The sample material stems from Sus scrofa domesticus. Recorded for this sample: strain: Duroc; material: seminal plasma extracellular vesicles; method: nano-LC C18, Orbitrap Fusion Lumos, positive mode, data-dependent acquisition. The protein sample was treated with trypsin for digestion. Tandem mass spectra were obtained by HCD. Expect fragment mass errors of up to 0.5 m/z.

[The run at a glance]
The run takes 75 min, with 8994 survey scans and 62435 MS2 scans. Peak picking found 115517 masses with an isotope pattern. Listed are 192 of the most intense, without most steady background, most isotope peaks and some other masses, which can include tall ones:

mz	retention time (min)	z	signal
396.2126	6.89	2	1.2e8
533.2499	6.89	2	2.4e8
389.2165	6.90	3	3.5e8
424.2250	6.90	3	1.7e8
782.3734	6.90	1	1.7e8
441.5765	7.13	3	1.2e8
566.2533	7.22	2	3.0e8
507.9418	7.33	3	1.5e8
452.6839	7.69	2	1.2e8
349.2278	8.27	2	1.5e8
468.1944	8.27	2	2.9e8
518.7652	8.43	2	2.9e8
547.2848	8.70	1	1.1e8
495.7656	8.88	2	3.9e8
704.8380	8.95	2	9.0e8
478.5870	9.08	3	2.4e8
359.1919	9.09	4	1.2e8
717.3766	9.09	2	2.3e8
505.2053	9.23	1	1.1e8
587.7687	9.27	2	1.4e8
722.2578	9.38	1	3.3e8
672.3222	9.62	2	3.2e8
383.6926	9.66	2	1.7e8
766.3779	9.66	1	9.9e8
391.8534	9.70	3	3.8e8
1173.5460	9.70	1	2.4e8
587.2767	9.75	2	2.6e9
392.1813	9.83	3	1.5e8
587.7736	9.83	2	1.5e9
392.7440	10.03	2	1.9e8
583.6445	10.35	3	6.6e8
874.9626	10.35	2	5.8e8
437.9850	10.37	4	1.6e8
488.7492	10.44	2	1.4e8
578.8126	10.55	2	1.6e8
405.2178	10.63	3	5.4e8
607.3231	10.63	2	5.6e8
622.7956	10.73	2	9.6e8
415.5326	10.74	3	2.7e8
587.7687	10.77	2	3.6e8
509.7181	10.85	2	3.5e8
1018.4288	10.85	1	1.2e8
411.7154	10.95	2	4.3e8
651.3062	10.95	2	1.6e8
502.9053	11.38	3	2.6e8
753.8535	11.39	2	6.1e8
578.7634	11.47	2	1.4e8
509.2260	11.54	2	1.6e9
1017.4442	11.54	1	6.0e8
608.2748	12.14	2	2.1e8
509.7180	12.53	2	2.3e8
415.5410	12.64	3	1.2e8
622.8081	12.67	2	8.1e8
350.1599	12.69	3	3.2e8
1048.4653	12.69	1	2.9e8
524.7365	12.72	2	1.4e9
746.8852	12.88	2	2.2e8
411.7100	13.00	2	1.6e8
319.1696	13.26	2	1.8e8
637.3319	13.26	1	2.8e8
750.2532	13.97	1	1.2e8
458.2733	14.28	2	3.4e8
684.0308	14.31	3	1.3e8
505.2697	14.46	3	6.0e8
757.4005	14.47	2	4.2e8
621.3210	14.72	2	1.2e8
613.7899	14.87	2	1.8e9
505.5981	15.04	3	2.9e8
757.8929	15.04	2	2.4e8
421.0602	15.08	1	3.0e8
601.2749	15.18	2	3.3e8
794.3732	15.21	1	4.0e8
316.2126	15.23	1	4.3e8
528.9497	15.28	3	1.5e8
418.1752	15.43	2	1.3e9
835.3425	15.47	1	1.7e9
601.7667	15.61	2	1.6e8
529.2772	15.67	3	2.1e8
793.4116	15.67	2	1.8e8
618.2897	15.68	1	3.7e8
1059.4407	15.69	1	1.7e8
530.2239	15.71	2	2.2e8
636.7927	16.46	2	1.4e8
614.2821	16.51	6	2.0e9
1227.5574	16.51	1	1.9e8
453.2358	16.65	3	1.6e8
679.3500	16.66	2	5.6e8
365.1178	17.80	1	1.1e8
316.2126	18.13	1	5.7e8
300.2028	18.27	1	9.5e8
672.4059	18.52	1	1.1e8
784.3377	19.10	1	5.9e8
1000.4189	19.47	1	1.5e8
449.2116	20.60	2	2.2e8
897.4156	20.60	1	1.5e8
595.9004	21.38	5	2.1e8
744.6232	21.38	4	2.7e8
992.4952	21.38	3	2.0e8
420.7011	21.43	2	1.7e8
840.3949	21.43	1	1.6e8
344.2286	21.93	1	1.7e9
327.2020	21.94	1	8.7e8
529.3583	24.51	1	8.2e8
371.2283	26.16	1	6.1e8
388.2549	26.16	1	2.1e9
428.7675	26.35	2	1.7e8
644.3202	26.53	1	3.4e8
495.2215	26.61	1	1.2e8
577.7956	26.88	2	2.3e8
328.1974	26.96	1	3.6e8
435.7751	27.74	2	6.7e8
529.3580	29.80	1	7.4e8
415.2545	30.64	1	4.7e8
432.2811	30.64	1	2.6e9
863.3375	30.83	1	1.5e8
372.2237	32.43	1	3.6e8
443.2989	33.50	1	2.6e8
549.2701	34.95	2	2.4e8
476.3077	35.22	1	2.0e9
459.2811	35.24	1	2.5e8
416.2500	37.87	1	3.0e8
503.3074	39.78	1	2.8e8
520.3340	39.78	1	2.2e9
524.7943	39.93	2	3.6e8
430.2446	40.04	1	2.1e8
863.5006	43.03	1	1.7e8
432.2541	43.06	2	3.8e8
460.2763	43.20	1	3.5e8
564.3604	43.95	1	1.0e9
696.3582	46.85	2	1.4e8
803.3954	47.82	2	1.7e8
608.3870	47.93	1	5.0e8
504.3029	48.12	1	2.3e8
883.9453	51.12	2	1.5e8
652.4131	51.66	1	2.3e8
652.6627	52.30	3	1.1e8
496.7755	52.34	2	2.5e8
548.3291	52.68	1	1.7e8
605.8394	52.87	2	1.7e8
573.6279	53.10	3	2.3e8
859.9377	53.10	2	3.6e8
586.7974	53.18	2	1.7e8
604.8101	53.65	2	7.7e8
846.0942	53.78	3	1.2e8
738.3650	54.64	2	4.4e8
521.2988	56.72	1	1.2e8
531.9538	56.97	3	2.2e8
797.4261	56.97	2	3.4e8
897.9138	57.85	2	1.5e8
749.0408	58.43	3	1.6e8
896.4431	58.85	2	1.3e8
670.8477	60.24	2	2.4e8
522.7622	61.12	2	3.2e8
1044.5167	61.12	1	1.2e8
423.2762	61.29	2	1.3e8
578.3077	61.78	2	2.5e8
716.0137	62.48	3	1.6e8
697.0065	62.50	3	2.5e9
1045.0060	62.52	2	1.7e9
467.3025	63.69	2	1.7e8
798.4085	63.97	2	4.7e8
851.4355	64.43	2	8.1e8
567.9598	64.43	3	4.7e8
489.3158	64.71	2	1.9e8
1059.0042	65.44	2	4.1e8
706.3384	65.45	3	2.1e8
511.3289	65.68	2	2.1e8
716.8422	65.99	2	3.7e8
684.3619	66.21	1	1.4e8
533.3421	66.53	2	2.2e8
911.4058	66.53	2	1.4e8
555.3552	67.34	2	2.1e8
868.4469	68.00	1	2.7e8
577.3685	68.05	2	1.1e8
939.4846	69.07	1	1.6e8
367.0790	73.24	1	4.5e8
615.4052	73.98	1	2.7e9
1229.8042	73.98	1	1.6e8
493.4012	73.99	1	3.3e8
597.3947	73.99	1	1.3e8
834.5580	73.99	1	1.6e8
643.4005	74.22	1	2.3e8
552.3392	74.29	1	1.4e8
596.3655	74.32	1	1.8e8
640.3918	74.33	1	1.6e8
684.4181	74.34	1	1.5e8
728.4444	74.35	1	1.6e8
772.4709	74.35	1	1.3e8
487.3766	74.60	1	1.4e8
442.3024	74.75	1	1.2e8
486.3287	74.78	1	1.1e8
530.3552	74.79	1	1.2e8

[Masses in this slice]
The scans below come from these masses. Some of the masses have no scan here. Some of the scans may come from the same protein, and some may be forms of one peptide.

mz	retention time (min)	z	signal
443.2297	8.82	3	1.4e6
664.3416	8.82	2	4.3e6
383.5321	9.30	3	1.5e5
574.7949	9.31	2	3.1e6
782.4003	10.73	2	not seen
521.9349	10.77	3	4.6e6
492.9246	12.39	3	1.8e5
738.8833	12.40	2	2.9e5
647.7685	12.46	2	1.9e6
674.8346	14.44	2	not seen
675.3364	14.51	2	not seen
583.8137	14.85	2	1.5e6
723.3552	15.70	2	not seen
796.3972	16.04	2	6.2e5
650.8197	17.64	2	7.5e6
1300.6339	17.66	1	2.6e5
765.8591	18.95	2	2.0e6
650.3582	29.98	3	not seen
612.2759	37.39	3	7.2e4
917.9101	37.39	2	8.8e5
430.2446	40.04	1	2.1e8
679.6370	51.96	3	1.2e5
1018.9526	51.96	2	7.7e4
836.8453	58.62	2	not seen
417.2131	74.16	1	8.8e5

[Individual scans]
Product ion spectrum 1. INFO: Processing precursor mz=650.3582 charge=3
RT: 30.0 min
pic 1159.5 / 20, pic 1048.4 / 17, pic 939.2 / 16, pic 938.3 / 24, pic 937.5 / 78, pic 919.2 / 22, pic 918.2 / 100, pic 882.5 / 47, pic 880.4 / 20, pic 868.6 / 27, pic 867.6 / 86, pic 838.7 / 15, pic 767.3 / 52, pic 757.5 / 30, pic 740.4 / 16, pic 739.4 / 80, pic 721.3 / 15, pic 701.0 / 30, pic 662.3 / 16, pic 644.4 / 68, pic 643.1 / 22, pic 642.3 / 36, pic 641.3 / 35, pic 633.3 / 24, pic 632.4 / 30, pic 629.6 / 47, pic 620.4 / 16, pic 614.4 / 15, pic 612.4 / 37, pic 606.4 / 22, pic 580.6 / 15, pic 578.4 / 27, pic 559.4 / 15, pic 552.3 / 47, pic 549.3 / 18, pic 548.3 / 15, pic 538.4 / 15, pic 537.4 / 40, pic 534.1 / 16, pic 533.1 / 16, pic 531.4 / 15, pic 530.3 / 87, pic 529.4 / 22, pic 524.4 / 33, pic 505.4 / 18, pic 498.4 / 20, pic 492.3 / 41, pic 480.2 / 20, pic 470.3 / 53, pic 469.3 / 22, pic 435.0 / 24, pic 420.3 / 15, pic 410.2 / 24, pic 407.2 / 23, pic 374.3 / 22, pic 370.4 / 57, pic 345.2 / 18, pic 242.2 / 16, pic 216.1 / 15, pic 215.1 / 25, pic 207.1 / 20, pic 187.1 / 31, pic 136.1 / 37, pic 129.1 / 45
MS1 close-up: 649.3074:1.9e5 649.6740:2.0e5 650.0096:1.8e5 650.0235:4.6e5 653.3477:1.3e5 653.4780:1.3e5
Ion assignments: 129.1 a1, 435.0 b9++ or y9++, 470.3 y10++ or b10++, 620.4 b14++, 629.6 b6, 644.4 p-H2O+++, 739.4 y16++
Likeliest peptide: RTGASRAPAAAASAPGAGRPR - 0.90

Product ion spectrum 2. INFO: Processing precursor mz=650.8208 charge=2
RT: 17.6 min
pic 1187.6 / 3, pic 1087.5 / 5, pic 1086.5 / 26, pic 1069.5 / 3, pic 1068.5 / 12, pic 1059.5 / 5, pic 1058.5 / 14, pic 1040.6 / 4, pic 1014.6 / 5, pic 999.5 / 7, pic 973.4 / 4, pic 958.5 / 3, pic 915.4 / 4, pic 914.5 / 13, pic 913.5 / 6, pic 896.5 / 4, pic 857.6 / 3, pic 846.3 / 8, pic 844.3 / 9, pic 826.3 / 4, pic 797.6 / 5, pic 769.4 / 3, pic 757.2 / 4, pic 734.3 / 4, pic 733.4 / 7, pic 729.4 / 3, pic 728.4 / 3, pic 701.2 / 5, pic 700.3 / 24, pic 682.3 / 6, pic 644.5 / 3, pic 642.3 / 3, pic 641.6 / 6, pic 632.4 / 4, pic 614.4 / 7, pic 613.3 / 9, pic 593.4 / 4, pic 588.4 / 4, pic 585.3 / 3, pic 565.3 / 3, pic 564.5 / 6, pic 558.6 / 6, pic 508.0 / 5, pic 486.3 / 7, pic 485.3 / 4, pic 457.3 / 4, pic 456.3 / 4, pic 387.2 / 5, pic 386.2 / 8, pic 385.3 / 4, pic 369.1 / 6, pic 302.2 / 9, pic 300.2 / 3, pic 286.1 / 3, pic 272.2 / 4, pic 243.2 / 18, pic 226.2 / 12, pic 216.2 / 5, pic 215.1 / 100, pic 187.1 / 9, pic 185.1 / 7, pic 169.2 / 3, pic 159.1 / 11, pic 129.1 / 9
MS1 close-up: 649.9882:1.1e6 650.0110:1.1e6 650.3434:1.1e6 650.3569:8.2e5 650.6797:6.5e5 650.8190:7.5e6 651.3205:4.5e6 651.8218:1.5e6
Ion assignments: 215.1 y2 or a2, 243.2 b2, 272.2 a3, 300.2 b3, 302.2 y3, 369.1 b4-H2O, 387.2 b4, 456.3 a5, 896.5 y8-H2O, 914.5 y8, 915.4 y8 iso1, 999.5 b9, 1040.6 y10-H2O, 1058.5 y10, 1059.5 y10 iso1, 1068.5 b10-H2O, 1086.5 b10, 1087.5 b10 iso1, 1187.6 y11
Likeliest peptide: IEGSPKEEESPV - 0.99

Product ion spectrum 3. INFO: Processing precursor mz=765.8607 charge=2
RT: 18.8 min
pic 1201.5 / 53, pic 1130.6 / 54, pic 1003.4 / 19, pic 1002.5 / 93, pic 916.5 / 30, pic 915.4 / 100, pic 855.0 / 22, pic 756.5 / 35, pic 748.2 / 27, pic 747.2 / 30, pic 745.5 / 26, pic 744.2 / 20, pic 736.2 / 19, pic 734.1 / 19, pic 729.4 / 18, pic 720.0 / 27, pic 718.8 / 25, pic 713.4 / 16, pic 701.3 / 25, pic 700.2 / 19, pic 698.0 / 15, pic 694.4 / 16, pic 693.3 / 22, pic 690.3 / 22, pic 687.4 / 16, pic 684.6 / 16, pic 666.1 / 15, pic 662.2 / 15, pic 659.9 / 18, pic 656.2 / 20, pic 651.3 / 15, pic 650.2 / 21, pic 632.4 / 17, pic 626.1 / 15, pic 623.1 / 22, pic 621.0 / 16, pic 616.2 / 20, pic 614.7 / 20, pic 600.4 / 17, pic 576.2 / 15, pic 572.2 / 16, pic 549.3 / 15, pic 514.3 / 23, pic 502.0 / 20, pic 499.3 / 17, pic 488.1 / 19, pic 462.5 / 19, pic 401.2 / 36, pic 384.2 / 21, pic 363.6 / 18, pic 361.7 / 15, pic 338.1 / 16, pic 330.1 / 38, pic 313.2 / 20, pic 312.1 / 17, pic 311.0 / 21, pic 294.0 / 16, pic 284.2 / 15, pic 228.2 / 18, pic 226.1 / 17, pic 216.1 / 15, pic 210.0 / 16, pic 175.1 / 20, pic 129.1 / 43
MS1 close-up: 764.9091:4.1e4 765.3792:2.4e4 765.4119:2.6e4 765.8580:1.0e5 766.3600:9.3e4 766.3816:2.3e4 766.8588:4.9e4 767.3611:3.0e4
Ion assignments: 330.1 b3, 384.2 b4-NH3, 401.2 b4, 576.2 y4, 616.2 b6, 690.3 y5, 756.5 p-H2O++, 915.4 y7, 916.5 y7 iso1, 1002.5 y8, 1003.4 y8 iso1, 1130.6 y9, 1201.5 y10
Likeliest peptide: NSQAQSPQNNTRW - 0.99

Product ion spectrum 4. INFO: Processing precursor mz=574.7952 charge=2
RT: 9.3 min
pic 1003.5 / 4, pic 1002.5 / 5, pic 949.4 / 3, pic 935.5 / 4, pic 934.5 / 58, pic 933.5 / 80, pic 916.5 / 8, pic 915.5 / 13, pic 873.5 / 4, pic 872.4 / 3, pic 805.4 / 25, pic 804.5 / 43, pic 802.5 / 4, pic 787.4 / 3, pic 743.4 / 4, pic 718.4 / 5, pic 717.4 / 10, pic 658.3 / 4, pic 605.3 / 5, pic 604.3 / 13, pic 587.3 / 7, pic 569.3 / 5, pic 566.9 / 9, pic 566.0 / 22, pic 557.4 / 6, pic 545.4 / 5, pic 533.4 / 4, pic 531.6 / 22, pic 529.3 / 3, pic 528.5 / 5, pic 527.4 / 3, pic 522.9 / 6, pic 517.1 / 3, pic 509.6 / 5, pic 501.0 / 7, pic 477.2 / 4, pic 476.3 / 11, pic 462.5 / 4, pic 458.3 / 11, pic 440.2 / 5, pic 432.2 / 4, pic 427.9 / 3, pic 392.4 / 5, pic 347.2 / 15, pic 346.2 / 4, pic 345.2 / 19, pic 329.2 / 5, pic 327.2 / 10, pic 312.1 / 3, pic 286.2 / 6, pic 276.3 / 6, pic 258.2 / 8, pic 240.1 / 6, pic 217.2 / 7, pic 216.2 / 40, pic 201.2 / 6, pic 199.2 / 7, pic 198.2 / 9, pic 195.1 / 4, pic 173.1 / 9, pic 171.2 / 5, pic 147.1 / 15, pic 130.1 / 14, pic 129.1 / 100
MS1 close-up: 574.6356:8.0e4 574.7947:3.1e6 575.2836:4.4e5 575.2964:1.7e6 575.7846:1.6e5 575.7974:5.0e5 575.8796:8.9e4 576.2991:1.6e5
Ion assignments: 129.1 y1-H2O, 147.1 y1, 198.2 b2-H2O, 216.2 b2, 258.2 y2-H2O, 276.3 y2, 327.2 b3-H2O, 329.2 y3-H2O, 345.2 b3, 347.2 y3, 432.2 b4, 458.3 y4-H2O or y8-H2O++, 476.3 y4, 477.2 y4 iso1, 531.6 y9++, 545.4 b5, 566.0 p-H2O++, 587.3 y5-NH3, 604.3 y5, 605.3 y5 iso1, 717.4 y6, 718.4 y6 iso1, 787.4 y7-NH3, 802.5 b7, 804.5 y7, 805.4 y7 iso1, 873.5 b8, 915.5 y8-H2O, 933.5 y8, 934.5 y8 iso1, 1002.5 b9, 1003.5 b9 iso1
Likeliest peptide: SKESLQEAEK - 0.99

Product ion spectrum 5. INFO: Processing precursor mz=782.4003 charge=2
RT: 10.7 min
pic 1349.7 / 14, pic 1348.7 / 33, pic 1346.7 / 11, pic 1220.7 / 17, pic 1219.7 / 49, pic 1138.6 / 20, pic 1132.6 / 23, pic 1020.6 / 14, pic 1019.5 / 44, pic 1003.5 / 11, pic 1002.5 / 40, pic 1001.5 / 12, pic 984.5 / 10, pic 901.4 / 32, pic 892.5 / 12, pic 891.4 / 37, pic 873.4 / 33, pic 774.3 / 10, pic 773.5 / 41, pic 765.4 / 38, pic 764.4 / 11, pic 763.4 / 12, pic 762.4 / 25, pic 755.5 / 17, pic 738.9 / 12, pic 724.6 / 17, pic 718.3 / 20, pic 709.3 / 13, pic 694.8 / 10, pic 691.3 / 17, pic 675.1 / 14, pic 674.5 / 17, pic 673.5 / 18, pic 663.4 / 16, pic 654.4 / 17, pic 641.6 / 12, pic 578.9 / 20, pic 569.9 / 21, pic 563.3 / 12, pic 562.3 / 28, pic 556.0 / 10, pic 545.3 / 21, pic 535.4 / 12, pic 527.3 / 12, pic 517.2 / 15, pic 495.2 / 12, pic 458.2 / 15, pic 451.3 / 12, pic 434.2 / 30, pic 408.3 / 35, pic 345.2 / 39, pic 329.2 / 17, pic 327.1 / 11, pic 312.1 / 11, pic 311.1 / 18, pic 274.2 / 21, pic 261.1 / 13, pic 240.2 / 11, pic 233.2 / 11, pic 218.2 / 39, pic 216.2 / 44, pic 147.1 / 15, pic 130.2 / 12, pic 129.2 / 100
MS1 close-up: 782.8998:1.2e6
Against scan 4, the neutral mass is about 415.21 Da heavier. Shared peaks include scan 4's b2, b3, b5, b8, b9 and y1. Moved by the same mass: that scan's y2 to 691.3 (y6 here), y3 to 762.4 (y7 here), y4 to 891.4 (y8 here), y5 to 1019.5 (y9 here), y6 to 1132.6 (y10 here).
Ion assignments: 129.2 y1-H2O, 147.1 y1, 216.2 b2, 218.2 y2, 327.1 b3-H2O, 329.2 y3-H2O, 345.2 b3, 434.2 y4, 517.2 a5, 527.3 b5-H2O, 545.3 b5, 562.3 y5, 563.3 y5 iso1, 673.5 b6, 675.1 y12++, 691.3 y6, 709.3 b13++, 738.9 y13++, 762.4 y7, 763.4 y7 iso1, 773.5 p-H2O++, 873.4 b8, 891.4 y8, 892.5 y8 iso1, 984.5 b9-H2O, 1001.5 y9-H2O, 1002.5 b9, 1003.5 b9 iso1, 1019.5 y9, 1020.6 y9 iso1, 1132.6 y10, 1219.7 y11, 1220.7 y11 iso1, 1346.7 b12, 1348.7 y12, 1349.7 y12 iso1
Likeliest peptide: SKESLQEAEKSEAK - 0.99

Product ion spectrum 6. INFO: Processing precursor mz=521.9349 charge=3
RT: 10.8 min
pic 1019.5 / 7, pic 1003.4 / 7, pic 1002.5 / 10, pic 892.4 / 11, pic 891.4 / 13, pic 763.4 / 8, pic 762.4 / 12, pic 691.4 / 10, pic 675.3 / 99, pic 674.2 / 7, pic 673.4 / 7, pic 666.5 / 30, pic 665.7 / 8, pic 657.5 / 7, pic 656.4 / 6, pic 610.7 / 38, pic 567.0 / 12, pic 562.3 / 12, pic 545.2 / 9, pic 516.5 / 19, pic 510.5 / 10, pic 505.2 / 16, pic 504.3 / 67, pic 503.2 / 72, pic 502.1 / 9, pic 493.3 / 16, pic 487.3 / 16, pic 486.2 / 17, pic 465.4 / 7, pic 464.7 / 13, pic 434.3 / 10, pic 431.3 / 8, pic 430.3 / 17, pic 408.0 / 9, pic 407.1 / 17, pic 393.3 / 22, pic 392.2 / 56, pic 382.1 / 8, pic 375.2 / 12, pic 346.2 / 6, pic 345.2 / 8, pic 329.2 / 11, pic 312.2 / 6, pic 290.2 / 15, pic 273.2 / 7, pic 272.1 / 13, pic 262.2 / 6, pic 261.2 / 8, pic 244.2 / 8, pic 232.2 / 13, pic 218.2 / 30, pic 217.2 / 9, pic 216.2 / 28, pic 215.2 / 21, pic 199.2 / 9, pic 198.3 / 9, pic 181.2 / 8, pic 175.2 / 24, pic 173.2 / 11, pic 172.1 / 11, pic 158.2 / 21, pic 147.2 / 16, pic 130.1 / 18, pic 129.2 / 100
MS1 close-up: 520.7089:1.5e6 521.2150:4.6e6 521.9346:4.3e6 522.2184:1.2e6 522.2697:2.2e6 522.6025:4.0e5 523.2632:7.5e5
Same neutral mass as scan 5, in a different charge state and at about the same time. Recurring here: that scan's y2, y4, y5, y6, y7, y8, y9 and y12++.
Ion assignments: 129.2 y1-H2O, 147.2 y1, 198.3 b2-H2O, 216.2 b2, 218.2 y2, 329.2 y3-H2O, 345.2 b3, 382.1 y7++, 434.3 y4, 510.5 y9++, 562.3 y5, 567.0 y10++, 610.7 y11++, 656.4 b6-NH3, 675.3 y12++, 691.4 y6, 762.4 y7, 891.4 y8, 1002.5 b9, 1003.4 b9 iso1, 1019.5 y9
Likeliest peptide: SKESLQEAEKSEAK - 0.99

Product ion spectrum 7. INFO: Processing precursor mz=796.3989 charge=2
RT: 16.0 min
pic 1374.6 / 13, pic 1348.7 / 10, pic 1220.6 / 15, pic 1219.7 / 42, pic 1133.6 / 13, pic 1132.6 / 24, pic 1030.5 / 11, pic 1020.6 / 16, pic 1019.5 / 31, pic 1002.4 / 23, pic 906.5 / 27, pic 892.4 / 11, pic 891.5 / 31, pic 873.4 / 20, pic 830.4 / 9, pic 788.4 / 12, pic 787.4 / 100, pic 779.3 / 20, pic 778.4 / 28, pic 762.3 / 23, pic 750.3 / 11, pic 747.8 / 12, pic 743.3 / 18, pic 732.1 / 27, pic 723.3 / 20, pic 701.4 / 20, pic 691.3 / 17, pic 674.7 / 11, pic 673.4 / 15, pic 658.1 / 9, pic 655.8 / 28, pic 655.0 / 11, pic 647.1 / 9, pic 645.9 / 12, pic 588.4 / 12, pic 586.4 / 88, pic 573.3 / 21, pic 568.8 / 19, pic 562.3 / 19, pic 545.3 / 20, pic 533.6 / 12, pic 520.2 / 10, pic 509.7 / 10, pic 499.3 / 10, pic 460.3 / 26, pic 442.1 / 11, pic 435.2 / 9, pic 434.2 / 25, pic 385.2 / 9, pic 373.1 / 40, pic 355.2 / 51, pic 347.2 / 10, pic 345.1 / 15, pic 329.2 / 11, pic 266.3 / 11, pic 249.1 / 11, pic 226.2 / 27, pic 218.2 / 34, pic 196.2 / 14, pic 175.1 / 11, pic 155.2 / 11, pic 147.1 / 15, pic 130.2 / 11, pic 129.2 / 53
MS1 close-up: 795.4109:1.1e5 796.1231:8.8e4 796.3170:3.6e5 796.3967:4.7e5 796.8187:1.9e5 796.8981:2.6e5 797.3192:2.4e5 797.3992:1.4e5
Compared with scan 5, this peptide measures about 28.00 Da heavier. The peaks in common include that scan's y5, y6, y7, y8, y9, y10, y11 and y12. Shifted by that mass: that scan's b3 to 373.1, b5 to 573.3, b6 to 701.4, b9 to 1030.5, b12 to 1374.6.
Ion assignments: 129.2 y1-H2O, 147.1 y1, 218.2 y2, 226.2 b2-H2O, 329.2 y3-H2O, 345.1 a3, 347.2 y3, 355.2 b3-H2O, 373.1 b3, 434.2 y4, 435.2 y4 iso1, 442.1 b4-H2O, 460.3 b4, 545.3 a5 or y5-NH3, 562.3 y5, 573.3 b5, 673.4 a6 or y6-H2O, 691.3 y6, 701.4 b6, 723.3 b13++, 762.3 y7, 787.4 p-H2O++, 830.4 b7, 891.5 y8, 892.4 y8 iso1, 1019.5 y9, 1020.6 y9 iso1, 1030.5 b9, 1132.6 y10, 1133.6 y10 iso1, 1219.7 y11, 1220.6 y11 iso1, 1348.7 y12, 1374.6 b12
Likeliest peptide: (fo)-SKESLQEAEKSEAK - 0.85

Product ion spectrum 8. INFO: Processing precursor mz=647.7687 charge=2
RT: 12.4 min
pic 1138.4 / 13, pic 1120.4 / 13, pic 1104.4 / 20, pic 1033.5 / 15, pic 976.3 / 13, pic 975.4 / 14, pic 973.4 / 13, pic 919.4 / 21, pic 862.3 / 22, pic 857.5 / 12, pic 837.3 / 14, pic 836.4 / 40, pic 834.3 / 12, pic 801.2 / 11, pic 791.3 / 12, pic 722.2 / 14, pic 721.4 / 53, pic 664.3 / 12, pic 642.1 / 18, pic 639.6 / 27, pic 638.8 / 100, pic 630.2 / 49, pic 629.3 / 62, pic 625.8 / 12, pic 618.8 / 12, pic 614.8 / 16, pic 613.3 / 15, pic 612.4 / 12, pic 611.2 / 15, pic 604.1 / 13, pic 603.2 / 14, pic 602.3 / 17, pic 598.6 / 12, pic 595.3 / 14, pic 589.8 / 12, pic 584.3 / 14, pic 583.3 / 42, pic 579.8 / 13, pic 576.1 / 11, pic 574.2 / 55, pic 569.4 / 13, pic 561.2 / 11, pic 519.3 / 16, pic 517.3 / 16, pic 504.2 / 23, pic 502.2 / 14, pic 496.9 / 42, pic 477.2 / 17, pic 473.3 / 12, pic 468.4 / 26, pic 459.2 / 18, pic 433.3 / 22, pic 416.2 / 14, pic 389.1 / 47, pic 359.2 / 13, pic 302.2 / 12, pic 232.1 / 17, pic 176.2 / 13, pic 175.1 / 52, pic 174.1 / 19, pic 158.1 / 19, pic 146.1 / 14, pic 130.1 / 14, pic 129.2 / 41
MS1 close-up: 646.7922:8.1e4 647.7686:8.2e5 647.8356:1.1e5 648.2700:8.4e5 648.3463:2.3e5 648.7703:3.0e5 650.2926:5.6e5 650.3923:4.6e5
Ion assignments: 146.1 a1, 174.1 b1, 175.1 y1, 302.2 y3-NH3, 359.2 y4-NH3, 416.2 y5-NH3, 433.3 y5, 459.2 b3, 496.9 y10++, 504.2 y6, 574.2 b4, 613.3 b5-H2O, 638.8 p-H2O++, 664.3 y7, 721.4 y8, 722.2 y8 iso1, 791.3 b6, 836.4 y9, 837.3 y9 iso1, 862.3 b7, 919.4 b8, 975.4 y10-NH3, 1033.5 b10, 1104.4 y11-NH3, 1120.4 b11
Likeliest peptide: (ac)-MERDGC(cam)AGGGSR - 0.99

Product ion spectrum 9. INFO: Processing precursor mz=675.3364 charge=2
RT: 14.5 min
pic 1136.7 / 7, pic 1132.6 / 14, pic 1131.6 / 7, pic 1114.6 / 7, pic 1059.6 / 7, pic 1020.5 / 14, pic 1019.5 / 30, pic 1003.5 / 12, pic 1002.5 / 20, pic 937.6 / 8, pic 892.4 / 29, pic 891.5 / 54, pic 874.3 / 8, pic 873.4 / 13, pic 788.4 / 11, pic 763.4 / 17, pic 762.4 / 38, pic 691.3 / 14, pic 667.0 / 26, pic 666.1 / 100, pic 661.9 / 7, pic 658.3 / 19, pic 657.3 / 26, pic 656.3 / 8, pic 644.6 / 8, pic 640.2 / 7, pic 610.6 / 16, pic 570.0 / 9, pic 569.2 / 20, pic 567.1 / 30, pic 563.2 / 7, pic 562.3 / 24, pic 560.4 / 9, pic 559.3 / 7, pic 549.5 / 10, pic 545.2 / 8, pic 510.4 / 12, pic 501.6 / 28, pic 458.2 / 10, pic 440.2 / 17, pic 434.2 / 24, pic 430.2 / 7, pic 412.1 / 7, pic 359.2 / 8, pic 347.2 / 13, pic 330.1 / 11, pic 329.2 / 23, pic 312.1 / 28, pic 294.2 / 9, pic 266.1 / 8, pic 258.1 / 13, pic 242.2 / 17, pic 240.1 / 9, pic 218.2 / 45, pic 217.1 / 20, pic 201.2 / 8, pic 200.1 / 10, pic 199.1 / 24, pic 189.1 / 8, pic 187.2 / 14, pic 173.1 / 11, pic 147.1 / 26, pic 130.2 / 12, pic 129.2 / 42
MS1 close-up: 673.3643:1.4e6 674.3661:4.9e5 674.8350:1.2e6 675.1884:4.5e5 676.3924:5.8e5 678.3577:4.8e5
Ion assignments: 129.2 y1-H2O, 147.1 y1, 189.1 a2, 199.1 b2-H2O, 217.1 b2, 218.2 y2, 312.1 b3-H2O, 329.2 y3-H2O, 347.2 y3, 430.2 a4, 434.2 y4, 440.2 b4-H2O, 458.2 b4, 510.4 y9++, 545.2 y5-NH3, 559.3 a5, 562.3 y5, 563.2 y5 iso1, 567.1 y10++, 569.2 b5-H2O, 570.0 b5-H2O iso1, 610.6 y11++, 640.2 b6-H2O, 666.1 p-H2O++, 691.3 y6, 762.4 y7, 763.4 y7 iso1, 873.4 y8-H2O, 874.3 y8-H2O iso1, 891.5 y8, 892.4 y8 iso1, 1002.5 b9, 1003.5 b9 iso1, 1019.5 y9, 1020.5 y9 iso1, 1114.6 y10-H2O, 1131.6 b10, 1132.6 y10
Likeliest peptide: ESLQEAEKSEAK picked at isotope +1 - 0.99

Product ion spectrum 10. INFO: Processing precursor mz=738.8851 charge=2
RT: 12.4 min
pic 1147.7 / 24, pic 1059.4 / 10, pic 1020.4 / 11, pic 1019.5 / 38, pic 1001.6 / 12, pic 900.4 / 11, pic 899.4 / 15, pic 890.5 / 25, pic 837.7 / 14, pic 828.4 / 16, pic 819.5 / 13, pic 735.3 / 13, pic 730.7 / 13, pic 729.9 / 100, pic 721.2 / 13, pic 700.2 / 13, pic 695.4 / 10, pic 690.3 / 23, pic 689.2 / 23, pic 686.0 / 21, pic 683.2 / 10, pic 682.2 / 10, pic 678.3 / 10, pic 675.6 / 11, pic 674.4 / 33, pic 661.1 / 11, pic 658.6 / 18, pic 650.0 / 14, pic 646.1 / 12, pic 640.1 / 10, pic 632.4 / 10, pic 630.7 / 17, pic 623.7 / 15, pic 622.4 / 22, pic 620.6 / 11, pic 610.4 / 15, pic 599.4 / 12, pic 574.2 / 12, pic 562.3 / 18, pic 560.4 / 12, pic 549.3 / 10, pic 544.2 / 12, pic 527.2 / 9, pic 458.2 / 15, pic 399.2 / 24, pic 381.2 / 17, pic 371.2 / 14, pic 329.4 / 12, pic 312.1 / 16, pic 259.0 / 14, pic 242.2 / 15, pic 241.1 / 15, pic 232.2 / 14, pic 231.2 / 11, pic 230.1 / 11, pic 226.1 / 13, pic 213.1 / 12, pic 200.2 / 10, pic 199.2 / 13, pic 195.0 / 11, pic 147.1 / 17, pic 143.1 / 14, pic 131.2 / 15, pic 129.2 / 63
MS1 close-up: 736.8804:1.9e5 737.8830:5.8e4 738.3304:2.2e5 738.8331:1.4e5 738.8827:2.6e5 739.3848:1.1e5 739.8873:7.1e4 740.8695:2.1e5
Ion assignments: 129.2 y1-H2O, 147.1 y1, 199.2 b2-H2O, 312.1 b3-H2O, 458.2 b4, 562.3 y5, 674.4 y12++, 729.9 p-H2O++, 819.5 y7, 890.5 y8, 1001.6 y9-H2O, 1019.5 y9, 1020.4 y9 iso1, 1147.7 y10
Likeliest peptide: ESLQEAEKSEAKK - 0.99

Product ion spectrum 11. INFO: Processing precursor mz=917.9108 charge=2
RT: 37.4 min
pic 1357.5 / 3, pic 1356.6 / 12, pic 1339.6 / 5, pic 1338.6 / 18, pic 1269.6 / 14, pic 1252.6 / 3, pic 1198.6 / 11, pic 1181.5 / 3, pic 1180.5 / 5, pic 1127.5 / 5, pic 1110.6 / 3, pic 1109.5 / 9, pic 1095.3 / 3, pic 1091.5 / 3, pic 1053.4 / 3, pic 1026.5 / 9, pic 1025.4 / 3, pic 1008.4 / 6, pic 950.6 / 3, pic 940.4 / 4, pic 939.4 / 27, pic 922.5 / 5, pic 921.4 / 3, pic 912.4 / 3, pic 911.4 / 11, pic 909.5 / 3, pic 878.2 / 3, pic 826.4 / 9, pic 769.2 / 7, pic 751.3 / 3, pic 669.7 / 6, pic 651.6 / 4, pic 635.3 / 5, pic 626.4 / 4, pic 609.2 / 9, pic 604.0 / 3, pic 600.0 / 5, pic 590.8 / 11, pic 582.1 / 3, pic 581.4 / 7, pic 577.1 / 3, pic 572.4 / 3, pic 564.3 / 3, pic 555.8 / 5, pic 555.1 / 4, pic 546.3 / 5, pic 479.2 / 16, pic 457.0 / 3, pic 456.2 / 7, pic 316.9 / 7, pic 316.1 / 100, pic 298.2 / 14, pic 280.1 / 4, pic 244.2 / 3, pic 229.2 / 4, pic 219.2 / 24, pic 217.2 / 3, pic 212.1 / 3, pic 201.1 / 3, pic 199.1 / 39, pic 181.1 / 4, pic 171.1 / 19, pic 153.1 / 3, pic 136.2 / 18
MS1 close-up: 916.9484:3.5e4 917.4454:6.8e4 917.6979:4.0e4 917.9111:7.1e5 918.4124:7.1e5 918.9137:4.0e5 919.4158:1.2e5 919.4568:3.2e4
Ion assignments: 136.2 immonium Y, 201.1 y2-H2O, 219.2 y2, 244.2 b2, 298.2 y3-H2O, 316.1 y3, 479.2 y4, 581.4 a5, 590.8 b11-H2O++, 609.2 b5, 751.3 b6-H2O, 769.2 b6, 826.4 b7, 911.4 a8, 921.4 b8-H2O, 922.5 b8-NH3, 939.4 b8, 940.4 b8 iso1, 1008.4 b9-H2O, 1026.5 b9, 1109.5 b10-H2O, 1127.5 b10, 1180.5 b11-H2O, 1198.6 b11, 1252.6 b12-NH3, 1269.6 b12, 1338.6 b13-H2O, 1356.6 b13, 1357.5 b13 iso1
Likeliest peptide: DQNNHC(cam)GISTAASYPTV - 0.99

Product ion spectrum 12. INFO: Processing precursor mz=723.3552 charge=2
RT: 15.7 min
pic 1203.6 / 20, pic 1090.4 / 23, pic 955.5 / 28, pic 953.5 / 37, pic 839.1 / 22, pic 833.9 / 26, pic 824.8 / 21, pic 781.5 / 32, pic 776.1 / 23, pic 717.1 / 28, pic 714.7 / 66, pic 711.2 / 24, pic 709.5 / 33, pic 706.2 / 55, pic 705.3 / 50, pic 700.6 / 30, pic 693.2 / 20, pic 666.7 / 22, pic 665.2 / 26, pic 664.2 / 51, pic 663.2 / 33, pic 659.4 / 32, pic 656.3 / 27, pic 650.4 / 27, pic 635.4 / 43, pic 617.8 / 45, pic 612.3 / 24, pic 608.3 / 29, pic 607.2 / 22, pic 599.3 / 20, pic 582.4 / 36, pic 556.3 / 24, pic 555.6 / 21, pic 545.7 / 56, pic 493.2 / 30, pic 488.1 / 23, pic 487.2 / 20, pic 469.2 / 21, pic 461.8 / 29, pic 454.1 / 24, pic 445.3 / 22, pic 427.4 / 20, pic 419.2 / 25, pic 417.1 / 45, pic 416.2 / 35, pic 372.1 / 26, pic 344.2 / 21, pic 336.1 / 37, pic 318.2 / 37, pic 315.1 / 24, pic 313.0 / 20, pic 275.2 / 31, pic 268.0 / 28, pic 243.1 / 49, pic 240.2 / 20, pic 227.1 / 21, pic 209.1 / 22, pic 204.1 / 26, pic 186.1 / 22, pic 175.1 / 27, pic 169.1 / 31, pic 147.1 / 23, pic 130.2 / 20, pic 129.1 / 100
Ion assignments: 129.1 y1-H2O, 147.1 y1, 186.1 y2-H2O, 204.1 y2, 243.1 b2, 315.1 y3-NH3, 419.2 y4, 493.2 b4, 545.7 y9++, 582.4 y5, 607.2 b5, 650.4 b11++, 711.2 y6, 714.7 p-H2O++, 953.5 y8, 1090.4 y9, 1203.6 y10
Likeliest peptide: IELHNQEYSQGK - 0.99

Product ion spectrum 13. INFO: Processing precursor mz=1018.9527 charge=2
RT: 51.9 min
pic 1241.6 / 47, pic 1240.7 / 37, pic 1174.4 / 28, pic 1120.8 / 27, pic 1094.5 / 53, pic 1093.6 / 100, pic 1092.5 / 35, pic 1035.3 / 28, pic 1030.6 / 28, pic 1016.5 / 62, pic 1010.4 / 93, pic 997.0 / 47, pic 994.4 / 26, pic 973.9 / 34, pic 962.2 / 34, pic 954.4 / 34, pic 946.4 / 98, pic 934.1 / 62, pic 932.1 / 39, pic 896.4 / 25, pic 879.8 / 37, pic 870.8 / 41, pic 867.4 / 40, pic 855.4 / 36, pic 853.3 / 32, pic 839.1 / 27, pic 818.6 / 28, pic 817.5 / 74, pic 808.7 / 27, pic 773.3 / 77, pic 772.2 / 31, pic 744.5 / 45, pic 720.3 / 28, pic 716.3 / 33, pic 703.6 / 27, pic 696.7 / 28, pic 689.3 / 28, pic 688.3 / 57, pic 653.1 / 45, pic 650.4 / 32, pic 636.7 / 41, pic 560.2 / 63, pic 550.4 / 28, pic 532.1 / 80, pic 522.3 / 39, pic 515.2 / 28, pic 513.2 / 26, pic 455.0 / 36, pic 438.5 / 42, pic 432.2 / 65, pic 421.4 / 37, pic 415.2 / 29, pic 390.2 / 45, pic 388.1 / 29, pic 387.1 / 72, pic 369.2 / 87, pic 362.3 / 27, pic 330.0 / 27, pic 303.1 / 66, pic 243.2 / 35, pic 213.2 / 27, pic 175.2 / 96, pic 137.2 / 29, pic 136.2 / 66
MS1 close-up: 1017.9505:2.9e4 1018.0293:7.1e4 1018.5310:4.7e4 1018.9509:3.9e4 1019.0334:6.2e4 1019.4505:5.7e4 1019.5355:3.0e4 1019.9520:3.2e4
Ion assignments: 136.2 immonium Y, 175.2 y1, 303.1 y2, 369.2 b4-H2O, 387.1 b4, 415.2 y3-NH3, 432.2 y3, 550.4 b5, 560.2 y4, 688.3 y5, 689.3 y5 iso1, 744.5 y11++, 817.5 y6, 818.6 y6 iso1, 932.1 b15++, 946.4 y7, 1093.6 y8, 1094.5 y8 iso1, 1240.7 y9
Likeliest peptide: (pyro)-QMGSYSC(cam)FFEEKKEQR - 0.99

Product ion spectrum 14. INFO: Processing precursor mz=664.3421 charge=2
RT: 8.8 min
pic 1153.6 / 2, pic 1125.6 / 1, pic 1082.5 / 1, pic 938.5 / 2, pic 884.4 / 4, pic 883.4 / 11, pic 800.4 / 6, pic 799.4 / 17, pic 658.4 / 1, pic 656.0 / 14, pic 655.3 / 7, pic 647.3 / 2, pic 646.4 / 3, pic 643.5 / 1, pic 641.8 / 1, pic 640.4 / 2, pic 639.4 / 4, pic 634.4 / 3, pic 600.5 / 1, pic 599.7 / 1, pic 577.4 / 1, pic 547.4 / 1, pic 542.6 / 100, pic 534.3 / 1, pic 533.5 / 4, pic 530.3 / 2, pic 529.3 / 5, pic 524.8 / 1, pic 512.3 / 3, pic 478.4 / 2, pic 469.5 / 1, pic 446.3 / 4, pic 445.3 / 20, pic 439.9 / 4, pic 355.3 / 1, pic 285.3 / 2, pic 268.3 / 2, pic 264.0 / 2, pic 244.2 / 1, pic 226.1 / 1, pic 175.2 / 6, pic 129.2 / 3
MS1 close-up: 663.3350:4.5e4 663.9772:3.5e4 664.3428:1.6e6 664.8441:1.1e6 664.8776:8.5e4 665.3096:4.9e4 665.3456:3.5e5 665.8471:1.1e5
Ion assignments: 175.2 y1, 445.3 y4, 446.3 y4 iso1, 512.3 b4-NH3, 529.3 b4, 530.3 b4 iso1, 542.6 y10++, 655.3 p-H2O++, 799.4 y8, 800.4 y8 iso1, 883.4 b8, 884.4 b8 iso1, 1082.5 b10, 1153.6 b11
Likeliest peptide: (ac)-SDKRPAADAQAR - 0.99

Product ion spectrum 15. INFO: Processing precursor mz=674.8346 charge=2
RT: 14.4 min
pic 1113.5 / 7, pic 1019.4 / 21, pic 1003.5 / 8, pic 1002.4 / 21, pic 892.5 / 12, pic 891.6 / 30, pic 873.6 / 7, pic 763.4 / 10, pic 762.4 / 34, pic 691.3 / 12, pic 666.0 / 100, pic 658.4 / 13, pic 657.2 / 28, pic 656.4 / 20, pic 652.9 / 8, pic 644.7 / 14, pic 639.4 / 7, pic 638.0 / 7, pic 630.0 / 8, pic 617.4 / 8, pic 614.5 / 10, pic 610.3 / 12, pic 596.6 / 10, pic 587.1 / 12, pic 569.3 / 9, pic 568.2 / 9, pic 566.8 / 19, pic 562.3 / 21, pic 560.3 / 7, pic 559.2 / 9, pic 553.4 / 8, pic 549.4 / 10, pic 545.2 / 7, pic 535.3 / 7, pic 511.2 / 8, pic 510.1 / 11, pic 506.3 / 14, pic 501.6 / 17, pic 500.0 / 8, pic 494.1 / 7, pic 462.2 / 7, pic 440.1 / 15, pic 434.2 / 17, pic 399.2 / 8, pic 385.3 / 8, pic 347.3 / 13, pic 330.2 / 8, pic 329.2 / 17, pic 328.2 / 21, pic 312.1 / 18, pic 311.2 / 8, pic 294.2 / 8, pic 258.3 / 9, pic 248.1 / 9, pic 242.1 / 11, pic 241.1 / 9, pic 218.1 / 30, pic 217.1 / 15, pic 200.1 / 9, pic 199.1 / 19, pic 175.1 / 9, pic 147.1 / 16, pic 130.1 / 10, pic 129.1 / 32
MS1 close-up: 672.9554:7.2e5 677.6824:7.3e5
Against scan 10, this peptide measures about 128.10 Da lighter. The peaks in common include that scan's y1. Shifted by that mass: that scan's y5 to 434.2 (y4 here), y7 to 691.3 (y6 here), y8 to 762.4 (y7 here), y9 to 891.6 (y8 here), y10 to 1019.4 (y9 here).
Ion assignments: 129.1 y1-H2O, 147.1 y1, 199.1 b2-H2O, 217.1 b2, 218.1 y2, 312.1 b3-H2O, 347.3 y3, 434.2 y4, 440.1 b4-H2O, 545.2 y5-NH3, 559.2 a5, 562.3 y5, 569.3 b5-H2O, 610.3 y11++, 666.0 p-H2O++, 691.3 y6, 762.4 y7, 763.4 y7 iso1, 873.6 y8-H2O, 891.6 y8, 892.5 y8 iso1, 1002.4 b9, 1003.5 b9 iso1, 1019.4 y9, 1113.5 b10-H2O
Likeliest peptide: ESLQEAEKSEAK - 0.99

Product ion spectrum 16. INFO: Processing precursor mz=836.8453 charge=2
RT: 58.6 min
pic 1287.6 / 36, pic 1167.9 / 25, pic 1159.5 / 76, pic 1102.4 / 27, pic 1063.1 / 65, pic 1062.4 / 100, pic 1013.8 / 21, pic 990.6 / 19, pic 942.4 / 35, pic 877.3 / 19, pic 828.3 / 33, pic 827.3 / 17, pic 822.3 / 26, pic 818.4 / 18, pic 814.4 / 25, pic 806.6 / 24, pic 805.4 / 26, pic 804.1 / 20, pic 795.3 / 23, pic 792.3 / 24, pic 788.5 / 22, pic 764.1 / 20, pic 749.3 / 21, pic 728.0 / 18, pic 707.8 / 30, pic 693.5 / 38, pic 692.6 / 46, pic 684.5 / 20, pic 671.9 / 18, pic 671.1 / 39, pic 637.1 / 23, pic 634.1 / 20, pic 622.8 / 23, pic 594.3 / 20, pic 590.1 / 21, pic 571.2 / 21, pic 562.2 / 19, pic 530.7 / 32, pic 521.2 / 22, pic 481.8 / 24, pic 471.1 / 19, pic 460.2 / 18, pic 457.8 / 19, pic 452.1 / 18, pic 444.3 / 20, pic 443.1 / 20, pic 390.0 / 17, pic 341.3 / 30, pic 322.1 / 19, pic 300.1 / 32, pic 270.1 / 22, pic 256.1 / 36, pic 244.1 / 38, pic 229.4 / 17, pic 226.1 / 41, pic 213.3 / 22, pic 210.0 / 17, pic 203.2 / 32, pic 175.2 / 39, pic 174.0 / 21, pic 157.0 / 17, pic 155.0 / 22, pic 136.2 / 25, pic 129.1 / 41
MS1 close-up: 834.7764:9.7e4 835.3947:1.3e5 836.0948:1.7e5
Ion assignments: 157.0 y1-H2O, 174.0 b1, 175.2 y1, 322.1 y2, 443.1 b4, 562.2 y4-NH3, 571.2 b6, 795.3 y6, 828.3 p-H2O++, 942.4 y7, 1102.4 y8, 1159.5 y9, 1287.6 y11
Likeliest peptide: (ac)-MDPGAGC(cam)FSEEQFR - 0.99

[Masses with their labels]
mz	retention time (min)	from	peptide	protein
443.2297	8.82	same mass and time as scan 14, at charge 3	(ac)-SDKRPAADAQAR	Erythrocyte band 7 integral membrane protein isoform a (K9J6J2)
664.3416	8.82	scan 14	(ac)-SDKRPAADAQAR	Erythrocyte band 7 integral membrane protein isoform a (K9J6J2)
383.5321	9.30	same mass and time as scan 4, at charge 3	SKESLQEAEK	SMCT1
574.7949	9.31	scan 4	SKESLQEAEK	SMCT1
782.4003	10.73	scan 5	SKESLQEAEKSEAK	SMCT1
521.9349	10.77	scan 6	SKESLQEAEKSEAK	SMCT1
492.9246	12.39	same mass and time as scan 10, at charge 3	ESLQEAEKSEAKK	SMCT1
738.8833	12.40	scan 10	ESLQEAEKSEAKK	SMCT1
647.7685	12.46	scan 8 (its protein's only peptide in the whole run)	(ac)-MERDGC(cam)AGGGSR	ENPP1 (rests on one peptide)
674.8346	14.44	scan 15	ESLQEAEKSEAK	SMCT1
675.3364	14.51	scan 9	ESLQEAEKSEAK picked at isotope +1	SMCT1
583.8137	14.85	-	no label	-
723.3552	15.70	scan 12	IELHNQEYSQGK	CTSL
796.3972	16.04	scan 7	(fo)-SKESLQEAEKSEAK	SMCT1
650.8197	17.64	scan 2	IEGSPKEEESPV	SMCT1
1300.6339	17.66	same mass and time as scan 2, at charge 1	IEGSPKEEESPV	SMCT1
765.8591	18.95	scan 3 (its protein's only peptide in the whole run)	NSQAQSPQNNTRW	G-protein coupled receptors family 3 profile domain-containing protein (A0A4X1SIX7) (rests on one peptide)
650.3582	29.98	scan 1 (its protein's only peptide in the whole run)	RTGASRAPAAAASAPGAGRPR	CENPV (rests on one peptide)
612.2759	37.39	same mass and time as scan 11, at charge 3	DQNNHC(cam)GISTAASYPTV	CTSL
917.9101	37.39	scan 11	DQNNHC(cam)GISTAASYPTV	CTSL
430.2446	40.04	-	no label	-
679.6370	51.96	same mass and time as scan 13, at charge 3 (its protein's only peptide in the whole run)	(pyro)-QMGSYSC(cam)FFEEKKEQR	EMB (rests on one peptide)
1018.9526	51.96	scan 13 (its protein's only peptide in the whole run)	(pyro)-QMGSYSC(cam)FFEEKKEQR	EMB (rests on one peptide)
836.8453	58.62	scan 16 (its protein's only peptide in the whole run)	(ac)-MDPGAGC(cam)FSEEQFR	Phosphatidylcholine transfer protein (A0A8D0QZV8) (rests on one peptide)
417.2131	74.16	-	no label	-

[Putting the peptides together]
- Scans 2, 4, 5, 6, 7, 9, 10 and 15: 5 peptides of Monocarboxylate transporter 1 (SMCT1, B2CZF5). These scans cover residues 210-224 and 490-501 of its 501 residues.
- Scans 11 and 12: 2 peptides of Procathepsin L (CTSL, Q28944). These scans cover residues 59-70 and 318-334 of its 334 residues.